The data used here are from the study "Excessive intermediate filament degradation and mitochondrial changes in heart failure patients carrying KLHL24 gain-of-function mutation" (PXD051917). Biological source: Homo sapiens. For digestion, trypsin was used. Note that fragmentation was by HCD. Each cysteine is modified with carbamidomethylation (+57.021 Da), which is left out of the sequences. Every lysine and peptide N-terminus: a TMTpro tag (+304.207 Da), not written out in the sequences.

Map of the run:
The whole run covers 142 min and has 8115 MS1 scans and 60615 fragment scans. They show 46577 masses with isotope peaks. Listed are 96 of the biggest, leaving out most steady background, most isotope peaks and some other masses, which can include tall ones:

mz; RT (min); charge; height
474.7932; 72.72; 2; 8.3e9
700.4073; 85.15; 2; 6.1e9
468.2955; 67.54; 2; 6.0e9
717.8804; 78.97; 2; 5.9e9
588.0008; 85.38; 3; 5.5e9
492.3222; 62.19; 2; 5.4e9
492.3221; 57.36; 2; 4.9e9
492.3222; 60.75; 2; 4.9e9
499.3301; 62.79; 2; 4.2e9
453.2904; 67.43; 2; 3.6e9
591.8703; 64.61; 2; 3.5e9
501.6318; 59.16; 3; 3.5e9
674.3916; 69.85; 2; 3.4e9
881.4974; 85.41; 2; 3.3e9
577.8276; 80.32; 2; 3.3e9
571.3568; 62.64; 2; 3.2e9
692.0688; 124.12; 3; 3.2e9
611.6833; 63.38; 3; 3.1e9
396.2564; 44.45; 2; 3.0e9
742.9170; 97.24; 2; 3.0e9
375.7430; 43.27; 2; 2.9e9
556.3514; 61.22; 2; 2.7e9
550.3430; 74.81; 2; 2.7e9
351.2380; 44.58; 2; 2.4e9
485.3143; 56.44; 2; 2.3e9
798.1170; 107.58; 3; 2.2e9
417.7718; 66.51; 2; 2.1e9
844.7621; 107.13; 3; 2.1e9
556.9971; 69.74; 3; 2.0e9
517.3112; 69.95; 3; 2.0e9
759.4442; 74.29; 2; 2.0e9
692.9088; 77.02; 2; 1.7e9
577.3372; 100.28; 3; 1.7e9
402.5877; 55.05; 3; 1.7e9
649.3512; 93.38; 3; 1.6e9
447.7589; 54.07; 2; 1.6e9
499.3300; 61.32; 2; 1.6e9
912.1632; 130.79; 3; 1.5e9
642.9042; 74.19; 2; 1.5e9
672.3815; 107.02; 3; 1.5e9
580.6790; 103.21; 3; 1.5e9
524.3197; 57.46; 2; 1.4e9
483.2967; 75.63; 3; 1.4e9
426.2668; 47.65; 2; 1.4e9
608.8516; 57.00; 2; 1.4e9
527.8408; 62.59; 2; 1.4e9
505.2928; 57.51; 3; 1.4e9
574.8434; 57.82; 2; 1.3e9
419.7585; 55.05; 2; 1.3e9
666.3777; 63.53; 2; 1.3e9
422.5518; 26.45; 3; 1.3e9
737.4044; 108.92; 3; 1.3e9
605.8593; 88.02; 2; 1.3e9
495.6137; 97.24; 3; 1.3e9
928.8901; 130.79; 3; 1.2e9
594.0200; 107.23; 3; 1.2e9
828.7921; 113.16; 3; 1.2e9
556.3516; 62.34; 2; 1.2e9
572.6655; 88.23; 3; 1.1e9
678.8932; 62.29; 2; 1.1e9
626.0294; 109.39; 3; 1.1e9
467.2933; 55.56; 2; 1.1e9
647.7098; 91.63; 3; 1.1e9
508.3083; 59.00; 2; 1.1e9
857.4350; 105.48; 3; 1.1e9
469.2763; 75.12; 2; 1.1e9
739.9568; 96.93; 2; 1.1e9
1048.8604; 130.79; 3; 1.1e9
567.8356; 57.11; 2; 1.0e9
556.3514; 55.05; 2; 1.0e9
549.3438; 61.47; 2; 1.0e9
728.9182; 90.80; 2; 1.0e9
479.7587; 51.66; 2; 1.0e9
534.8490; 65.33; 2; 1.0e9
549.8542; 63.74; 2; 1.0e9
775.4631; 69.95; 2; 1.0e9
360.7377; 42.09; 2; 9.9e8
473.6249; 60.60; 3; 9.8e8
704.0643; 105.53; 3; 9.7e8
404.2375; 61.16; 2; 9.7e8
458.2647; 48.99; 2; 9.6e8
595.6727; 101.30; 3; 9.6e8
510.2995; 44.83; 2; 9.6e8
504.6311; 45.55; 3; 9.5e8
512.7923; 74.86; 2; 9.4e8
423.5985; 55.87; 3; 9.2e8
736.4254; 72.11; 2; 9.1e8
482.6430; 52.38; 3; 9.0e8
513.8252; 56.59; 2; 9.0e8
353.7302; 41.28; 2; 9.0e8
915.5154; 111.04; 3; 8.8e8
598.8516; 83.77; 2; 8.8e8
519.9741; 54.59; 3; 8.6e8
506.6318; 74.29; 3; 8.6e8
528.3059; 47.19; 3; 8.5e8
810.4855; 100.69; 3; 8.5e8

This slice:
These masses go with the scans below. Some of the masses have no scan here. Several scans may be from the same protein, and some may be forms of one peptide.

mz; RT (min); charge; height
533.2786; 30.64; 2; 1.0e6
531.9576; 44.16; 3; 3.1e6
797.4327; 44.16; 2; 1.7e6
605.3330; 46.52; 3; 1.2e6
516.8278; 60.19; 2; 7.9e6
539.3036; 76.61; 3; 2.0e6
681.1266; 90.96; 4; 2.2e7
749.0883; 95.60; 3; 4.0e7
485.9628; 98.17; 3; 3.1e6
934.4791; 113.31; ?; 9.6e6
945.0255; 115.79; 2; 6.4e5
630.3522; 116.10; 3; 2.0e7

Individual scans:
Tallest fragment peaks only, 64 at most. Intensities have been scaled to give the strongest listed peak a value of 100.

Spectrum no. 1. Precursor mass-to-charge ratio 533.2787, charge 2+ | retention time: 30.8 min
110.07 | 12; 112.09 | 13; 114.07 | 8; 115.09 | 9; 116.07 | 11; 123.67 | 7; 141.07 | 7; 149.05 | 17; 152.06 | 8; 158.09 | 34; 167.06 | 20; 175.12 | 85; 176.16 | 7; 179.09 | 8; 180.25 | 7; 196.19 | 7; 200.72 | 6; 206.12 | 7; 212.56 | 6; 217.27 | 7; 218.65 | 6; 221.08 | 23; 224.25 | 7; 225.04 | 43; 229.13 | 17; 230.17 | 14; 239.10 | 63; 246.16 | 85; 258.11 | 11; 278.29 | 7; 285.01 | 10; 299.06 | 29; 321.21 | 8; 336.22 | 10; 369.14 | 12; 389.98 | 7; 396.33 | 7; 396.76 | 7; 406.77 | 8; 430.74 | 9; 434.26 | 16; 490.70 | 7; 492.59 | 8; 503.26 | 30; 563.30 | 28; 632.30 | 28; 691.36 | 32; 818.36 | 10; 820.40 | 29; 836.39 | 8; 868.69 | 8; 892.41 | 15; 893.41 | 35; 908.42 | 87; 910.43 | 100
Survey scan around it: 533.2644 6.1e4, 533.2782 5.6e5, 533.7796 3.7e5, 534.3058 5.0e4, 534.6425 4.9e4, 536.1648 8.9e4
Matches: not identified

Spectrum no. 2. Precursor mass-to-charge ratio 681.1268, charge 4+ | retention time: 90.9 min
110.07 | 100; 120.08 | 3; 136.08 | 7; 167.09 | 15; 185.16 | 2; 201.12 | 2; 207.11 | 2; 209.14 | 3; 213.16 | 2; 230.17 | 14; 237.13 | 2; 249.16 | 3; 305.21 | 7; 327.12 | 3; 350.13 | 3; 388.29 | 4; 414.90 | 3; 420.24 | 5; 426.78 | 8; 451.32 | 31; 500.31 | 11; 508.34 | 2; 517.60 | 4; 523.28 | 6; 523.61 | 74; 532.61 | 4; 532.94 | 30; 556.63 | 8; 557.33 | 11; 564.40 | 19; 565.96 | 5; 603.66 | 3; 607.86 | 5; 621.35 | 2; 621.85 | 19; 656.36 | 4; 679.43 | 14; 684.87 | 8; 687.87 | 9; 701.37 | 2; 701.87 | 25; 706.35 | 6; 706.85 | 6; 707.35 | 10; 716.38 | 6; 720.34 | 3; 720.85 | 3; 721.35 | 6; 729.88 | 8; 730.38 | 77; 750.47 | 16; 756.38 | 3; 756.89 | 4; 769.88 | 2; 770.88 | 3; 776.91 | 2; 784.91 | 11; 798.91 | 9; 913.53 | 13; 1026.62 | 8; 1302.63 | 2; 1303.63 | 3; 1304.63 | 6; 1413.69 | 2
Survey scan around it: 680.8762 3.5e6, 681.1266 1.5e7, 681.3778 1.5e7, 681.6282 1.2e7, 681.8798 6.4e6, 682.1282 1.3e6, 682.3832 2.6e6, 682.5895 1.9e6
Matches:
#1 DKFNECGHVLYADIK | 0.99
Peak assignments:
mz,ion
451.32,y1
564.40,y2
679.43,y3
750.47,y4
913.53,y5
1026.62,y6
420.24,b1
426.78,b2^2
500.31,b3^2
557.33,b4^2
621.85,b5^2
701.87,b6^2
730.38,b7^2
798.91,b8^2
532.94,b8^3
565.96,b9^3
603.66,b10^3
185.16,internal VL-28
209.14,internal HV-28
213.16,internal VL
237.13,internal HV
350.13,internal YAD
110.07,immonium H
120.08,immonium F
136.08,immonium Y
305.21,tag ion

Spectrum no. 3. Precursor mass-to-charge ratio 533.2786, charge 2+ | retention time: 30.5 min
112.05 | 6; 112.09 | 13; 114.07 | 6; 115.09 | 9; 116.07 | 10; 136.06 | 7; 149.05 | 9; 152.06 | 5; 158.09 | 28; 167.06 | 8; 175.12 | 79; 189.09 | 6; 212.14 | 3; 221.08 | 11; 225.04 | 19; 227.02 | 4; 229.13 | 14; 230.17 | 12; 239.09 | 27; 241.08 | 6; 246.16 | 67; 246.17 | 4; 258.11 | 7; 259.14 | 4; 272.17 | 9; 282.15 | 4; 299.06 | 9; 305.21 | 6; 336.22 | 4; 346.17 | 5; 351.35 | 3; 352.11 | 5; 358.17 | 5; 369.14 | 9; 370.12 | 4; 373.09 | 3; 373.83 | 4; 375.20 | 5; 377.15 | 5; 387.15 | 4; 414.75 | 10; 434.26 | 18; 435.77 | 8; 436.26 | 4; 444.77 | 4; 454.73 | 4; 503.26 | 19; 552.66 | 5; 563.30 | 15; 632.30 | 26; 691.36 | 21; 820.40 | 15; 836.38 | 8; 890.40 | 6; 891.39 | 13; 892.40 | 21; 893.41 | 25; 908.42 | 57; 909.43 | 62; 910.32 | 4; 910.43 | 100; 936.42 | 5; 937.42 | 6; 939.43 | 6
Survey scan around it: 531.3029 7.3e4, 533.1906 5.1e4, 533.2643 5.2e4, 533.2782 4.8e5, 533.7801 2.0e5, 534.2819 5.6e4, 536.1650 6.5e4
Matches: none found

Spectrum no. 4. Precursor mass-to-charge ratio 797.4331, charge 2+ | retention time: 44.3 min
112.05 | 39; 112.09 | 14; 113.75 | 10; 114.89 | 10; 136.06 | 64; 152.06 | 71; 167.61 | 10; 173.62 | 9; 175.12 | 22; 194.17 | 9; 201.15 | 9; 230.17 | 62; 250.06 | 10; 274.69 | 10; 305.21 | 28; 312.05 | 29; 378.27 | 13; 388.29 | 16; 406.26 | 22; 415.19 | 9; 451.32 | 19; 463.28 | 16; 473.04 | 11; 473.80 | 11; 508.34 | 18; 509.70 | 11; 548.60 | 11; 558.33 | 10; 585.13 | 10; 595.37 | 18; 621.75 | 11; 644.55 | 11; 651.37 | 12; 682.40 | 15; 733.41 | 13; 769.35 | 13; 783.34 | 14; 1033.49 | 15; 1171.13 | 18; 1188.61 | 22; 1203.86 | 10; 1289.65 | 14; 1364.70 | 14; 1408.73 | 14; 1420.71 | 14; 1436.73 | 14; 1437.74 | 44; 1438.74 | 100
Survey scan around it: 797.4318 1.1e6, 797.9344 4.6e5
Matches:
#1 TGSTSSSSSGK | 0.99
Peak assignments:
mz,ion
451.32,y1
508.34,y2
595.37,y3
682.40,y4
1188.61,y10
406.26,b1
463.28,b2
651.37,b4
378.27,a1
305.21,tag ion

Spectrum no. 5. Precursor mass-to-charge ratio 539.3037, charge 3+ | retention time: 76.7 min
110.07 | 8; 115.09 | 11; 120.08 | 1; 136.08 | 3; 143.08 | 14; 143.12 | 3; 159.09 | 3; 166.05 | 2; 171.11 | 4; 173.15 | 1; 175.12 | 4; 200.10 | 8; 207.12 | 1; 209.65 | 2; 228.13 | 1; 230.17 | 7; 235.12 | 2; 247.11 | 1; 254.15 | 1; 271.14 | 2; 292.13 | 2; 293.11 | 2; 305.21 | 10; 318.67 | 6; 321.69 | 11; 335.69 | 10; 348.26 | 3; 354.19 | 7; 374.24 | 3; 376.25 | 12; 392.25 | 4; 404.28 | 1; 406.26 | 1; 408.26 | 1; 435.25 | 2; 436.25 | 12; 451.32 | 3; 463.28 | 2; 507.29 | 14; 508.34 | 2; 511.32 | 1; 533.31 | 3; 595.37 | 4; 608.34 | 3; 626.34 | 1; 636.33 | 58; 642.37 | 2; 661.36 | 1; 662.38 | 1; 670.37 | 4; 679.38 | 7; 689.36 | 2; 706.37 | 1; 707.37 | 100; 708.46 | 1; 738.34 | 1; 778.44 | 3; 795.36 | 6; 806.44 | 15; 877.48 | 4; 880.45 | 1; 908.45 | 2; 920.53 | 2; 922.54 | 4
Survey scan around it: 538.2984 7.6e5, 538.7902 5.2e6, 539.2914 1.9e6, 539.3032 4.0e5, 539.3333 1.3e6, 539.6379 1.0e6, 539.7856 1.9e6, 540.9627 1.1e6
Matches:
#1 TGCDGIIGSK | 0.90
Peak assignments:
mz,ion
451.32,y1
595.37,y3
708.46,y4
406.26,b1
463.28,b2
738.34,b4
795.36,b5
908.45,b6
880.45,a6
305.21,tag ion

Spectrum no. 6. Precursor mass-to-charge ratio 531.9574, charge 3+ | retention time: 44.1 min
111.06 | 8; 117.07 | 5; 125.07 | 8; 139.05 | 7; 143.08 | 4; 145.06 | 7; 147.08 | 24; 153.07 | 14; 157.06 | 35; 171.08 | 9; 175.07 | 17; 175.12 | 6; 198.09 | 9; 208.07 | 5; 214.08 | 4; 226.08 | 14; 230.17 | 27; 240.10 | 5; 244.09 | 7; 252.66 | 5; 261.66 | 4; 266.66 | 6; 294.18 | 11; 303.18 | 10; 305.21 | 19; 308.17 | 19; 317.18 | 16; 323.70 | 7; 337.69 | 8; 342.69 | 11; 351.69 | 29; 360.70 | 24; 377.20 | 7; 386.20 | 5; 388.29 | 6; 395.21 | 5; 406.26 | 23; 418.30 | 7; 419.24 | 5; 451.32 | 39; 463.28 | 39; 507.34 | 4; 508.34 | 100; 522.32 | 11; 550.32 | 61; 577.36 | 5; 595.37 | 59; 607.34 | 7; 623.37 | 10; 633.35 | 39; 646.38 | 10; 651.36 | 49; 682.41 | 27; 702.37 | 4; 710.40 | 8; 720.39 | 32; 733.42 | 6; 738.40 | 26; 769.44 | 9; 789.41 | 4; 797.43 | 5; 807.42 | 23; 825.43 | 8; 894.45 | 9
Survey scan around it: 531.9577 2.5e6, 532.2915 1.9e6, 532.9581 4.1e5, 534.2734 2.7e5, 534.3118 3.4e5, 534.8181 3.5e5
The same neutral mass as scan 4, in a different charge state and at about the same time. Recurring here: scan 4's b1, b2, b4, y1, y2, y3 and y4.
Matches:
#1 TGSTSSSSSGK | 0.99
Peak assignments:
mz,ion
451.32,y1
508.34,y2
595.37,y3
682.41,y4
769.44,y5
406.26,b1
463.28,b2
550.32,b3
651.36,b4
738.40,b5
825.43,b6
577.36,y3-18
633.35,b4-18
720.39,b5-18
807.42,b6-18
894.45,b7-18
522.32,a3
623.37,a4
710.40,a5
797.43,precursor^2
117.07,internal GS-28
145.06,internal GS
147.08,internal SS-28
157.06,internal SS-18
175.07,internal SS
305.21,tag ion

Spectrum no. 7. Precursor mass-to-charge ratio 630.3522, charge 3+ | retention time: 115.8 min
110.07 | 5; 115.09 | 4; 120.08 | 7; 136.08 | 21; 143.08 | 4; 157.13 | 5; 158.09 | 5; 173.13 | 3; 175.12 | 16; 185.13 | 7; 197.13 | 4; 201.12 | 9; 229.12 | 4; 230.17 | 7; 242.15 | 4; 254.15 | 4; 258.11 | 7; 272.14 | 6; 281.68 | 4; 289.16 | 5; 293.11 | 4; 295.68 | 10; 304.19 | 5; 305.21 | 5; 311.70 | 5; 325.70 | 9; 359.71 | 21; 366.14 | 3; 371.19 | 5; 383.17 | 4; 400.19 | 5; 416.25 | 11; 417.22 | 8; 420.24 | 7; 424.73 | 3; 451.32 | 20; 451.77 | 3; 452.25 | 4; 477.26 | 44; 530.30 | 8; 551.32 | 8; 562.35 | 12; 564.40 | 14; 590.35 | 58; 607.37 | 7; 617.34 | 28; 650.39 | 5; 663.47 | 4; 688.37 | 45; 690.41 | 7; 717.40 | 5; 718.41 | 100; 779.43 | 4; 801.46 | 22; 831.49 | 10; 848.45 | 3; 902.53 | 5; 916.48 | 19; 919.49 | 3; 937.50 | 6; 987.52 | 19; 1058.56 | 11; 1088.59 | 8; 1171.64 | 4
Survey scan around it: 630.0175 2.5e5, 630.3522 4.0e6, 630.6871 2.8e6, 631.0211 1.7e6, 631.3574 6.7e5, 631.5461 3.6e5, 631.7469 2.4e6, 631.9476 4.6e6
Matches:
#1 DGLQLAADIASLQNR | 0.99
Peak assignments:
mz,ion
175.12,y1
289.16,y2
417.22,y3
530.30,y4
617.34,y5
688.37,y6
801.46,y7
916.48,y8
987.52,y9
1058.56,y10
1171.64,y11
420.24,b1
477.26,b2
590.35,b3
718.41,b4
831.49,b5
902.53,b6
1088.59,b8
158.09,y1-17
272.14,y2-17
400.19,y3-17
562.35,a3
690.41,a4
115.09,internal AA-28
143.08,internal AA
157.13,internal LA-28
173.13,internal SL-28
185.13,internal LA
201.12,internal SL
229.12,internal DI
242.15,internal LQ
258.11,internal AAD
371.19,internal LAAD
305.21,tag ion

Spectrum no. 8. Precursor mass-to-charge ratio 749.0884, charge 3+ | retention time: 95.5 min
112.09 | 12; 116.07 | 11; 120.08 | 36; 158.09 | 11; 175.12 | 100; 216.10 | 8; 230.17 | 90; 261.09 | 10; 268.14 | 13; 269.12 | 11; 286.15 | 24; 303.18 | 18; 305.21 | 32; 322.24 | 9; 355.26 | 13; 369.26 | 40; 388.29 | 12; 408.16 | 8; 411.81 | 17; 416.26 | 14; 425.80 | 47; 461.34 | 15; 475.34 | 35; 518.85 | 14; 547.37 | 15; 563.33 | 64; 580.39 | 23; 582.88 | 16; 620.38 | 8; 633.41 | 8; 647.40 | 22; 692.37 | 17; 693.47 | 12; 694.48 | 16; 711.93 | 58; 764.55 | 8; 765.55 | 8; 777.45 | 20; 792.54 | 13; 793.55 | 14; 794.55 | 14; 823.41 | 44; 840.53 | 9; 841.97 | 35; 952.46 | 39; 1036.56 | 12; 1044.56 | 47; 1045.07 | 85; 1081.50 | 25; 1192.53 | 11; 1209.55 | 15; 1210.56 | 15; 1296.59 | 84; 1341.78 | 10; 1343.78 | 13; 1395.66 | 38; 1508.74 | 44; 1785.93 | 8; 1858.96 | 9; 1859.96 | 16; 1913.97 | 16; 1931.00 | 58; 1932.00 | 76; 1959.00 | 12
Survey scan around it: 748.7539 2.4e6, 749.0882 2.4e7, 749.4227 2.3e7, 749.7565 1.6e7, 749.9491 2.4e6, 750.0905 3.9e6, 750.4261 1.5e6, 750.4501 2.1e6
Matches:
#1 KLVSQEEMEFIQR | 0.99
Peak assignments:
mz,ion
175.12,y1
303.18,y2
416.26,y3
563.33,y4
692.37,y5
823.41,y6
952.46,y7
1081.50,y8
1209.55,y9
1296.59,y10
1395.66,y11
1508.74,y12
369.26,b1^2
425.80,b2^2
475.34,b3^2
518.85,b4^2
582.88,b5^2
647.40,b6^2
711.93,b7^2
777.45,b8^2
841.97,b9^2
158.09,y1-17
286.15,y2-17
1192.53,y9-17
216.10,internal SQ
261.09,internal EM
408.16,internal MEF
112.09,immonium R-17
120.08,immonium F
305.21,tag ion
1210.56,y9+i

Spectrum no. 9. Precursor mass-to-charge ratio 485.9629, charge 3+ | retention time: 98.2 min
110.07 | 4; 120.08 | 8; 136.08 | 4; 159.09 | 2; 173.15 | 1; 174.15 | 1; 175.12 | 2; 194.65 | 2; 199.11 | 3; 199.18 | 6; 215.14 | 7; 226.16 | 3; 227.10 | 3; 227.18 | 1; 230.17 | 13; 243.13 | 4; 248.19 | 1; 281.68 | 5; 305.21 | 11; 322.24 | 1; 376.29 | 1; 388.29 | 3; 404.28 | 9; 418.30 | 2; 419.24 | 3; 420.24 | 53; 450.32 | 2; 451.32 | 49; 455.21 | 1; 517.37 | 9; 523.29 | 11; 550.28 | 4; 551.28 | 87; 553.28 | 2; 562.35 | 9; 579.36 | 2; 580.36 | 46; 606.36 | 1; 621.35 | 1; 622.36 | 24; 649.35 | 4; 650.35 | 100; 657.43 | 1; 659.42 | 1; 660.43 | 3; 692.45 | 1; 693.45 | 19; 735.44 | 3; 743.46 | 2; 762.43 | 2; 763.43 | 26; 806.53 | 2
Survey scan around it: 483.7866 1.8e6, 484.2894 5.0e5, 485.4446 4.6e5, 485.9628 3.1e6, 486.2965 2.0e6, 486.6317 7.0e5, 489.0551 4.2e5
Matches:
#1 DMVILEK | 0.50
#2 DMVLLEK | 0.50
Leucine and isoleucine cannot be told apart here.
Peak assignments for the leading candidate:
mz,ion
451.32,y1
226.16,y1^2
580.36,y2
693.45,y3
806.53,y4
420.24,b1
551.28,b2
650.35,b3
763.43,b4
562.35,y2-18
281.68,y2-18^2
523.29,a2
622.36,a3
735.44,a4
199.18,internal IL-28
215.14,internal LE-28
227.18,internal IL
243.13,internal LE
305.21,tag ion

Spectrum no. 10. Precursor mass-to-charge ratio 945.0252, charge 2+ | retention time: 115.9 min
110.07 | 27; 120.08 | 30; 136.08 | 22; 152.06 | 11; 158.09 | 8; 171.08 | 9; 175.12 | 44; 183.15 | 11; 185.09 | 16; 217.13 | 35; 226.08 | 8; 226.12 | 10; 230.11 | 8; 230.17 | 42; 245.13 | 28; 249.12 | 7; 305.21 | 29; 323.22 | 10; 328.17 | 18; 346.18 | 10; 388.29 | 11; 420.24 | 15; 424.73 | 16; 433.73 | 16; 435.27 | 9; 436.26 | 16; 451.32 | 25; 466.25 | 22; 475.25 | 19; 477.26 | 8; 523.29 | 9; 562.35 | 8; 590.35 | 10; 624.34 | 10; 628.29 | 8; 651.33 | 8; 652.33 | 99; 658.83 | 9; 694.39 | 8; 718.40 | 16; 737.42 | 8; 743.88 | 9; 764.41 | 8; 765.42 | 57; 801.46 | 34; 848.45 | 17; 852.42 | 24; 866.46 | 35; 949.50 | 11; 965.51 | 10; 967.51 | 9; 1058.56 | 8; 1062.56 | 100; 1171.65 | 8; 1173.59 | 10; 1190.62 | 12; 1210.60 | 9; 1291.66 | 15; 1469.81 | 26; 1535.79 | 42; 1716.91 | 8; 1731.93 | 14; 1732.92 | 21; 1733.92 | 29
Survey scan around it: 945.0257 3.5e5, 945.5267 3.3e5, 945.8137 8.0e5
The same neutral mass as scan 7, in a different charge state and at about the same time. Recurring here: that scan's b1, b2, b3, b4, y1, y7, y10 and y11.
Matches:
#1 DGLQLAADIASLQNR | 0.90
Peak assignments:
mz,ion
175.12,y1
801.46,y7
1058.56,y10
1171.65,y11
1469.81,y14
420.24,b1
477.26,b2
590.35,b3
718.40,b4
158.09,y1-17
562.35,a3
305.21,tag ion
Another precursor seems to contribute: MSEITTSSSAPFTQPLSSNEIFR [z=3] - y3 435.27, b2 523.29, b3 652.33, b4 765.42, y7 852.42, b5 866.46, y8 965.51, b6 967.51, y9 1062.56, y10 1190.62, y11 1291.66, y13 1535.79

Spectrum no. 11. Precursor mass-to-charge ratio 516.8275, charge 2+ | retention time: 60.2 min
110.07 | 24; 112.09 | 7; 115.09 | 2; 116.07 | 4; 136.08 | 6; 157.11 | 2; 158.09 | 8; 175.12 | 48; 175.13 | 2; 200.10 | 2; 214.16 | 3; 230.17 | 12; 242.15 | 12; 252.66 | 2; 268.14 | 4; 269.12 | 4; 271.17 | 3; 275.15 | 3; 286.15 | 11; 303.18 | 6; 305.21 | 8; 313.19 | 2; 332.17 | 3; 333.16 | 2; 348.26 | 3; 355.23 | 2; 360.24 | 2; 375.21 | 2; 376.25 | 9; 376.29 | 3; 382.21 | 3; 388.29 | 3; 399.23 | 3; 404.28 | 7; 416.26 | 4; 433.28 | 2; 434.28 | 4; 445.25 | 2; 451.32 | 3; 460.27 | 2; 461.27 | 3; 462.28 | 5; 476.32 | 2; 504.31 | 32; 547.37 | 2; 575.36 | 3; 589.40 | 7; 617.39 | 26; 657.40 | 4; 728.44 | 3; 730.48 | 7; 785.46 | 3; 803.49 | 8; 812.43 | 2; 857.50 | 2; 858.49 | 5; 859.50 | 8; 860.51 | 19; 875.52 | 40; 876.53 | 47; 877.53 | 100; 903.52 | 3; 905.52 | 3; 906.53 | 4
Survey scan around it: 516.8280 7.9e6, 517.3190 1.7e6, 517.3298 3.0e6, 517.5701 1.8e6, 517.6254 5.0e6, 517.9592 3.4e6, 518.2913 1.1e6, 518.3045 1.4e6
Matches:
#1 ALGAIQR | 0.80
#2 AAAVIQR | 0.05
Another sequence also explains some of the peaks.
Peak assignments for the leading candidate:
mz,ion
175.12,y1
303.18,y2
416.26,y3
657.40,y6
376.25,b1
617.39,b4
730.48,b5
157.11,y1-18
158.09,y1-17
286.15,y2-17
399.23,y3-17
348.26,a1
589.40,a4
242.15,internal LGA
313.19,internal AIQ
355.23,internal LGAI
112.09,immonium R-17
305.21,tag ion

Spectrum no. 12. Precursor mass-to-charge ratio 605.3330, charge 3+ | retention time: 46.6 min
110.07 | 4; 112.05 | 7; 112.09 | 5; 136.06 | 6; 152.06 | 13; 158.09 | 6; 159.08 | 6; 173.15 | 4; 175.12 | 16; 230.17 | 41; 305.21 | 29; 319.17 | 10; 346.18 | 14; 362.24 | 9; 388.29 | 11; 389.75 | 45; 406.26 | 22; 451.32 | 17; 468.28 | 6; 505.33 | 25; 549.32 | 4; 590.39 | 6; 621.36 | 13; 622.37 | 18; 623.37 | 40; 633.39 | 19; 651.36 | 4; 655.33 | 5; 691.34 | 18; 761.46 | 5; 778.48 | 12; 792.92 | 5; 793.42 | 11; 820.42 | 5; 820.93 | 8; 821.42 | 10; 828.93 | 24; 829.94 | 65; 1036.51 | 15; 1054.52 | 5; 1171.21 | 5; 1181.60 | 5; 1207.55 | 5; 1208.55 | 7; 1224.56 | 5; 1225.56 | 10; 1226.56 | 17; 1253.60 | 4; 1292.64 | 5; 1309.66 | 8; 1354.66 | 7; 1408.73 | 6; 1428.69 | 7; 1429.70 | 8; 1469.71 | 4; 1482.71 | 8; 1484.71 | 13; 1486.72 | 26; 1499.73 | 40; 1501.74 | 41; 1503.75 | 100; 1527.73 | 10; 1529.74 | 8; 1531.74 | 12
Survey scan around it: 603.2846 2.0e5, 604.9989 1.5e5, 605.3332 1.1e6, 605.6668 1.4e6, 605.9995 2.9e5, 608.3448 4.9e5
Matches:
#1 TVQCQDGNRK | 0.99
Peak assignments:
mz,ion
451.32,y1
778.48,y4
389.75,y4^2
1181.60,y7
1309.66,y8
655.33,y8^2
1408.73,y9
406.26,b1
505.33,b2
633.39,b3
793.42,b4
1036.51,b6
590.39,y2-17
761.46,y4-17
1292.64,y8-17
112.09,immonium R-17
305.21,tag ion

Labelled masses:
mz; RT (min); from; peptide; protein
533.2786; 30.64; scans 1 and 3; unknown; -
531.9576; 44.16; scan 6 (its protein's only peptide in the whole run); TGSTSSSSSGK; EML1 (rests on one peptide)
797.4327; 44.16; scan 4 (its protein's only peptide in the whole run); TGSTSSSSSGK; EML1 (rests on one peptide)
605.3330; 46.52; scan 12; TVQCQDGNRK; ADAMTS5
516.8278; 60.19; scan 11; ALGAIQR (uncertain); LAMA3, if the peptide is right
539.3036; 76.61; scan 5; TGCDGIIGSK; ADAMTS5
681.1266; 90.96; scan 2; DKFNECGHVLYADIK; HNRNPM
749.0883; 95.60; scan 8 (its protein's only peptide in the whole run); KLVSQEEMEFIQR; KGD4 (rests on one peptide)
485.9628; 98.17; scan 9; DMVILEK (I or L uncertain); LAMA3 (or a close relative)
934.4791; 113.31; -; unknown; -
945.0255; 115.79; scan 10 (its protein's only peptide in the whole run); DGLQLAADIASLQNR; VMA22 (rests on one peptide)
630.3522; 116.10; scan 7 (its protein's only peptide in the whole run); DGLQLAADIASLQNR; VMA22 (rests on one peptide)

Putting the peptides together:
- Scans 5 and 12: 2 peptides of A disintegrin and metalloproteinase with thrombospondin motifs 5 (ADAMTS5, Q9UNA0). These scans cover residues 706-715 and 899-908 of its 930 residues.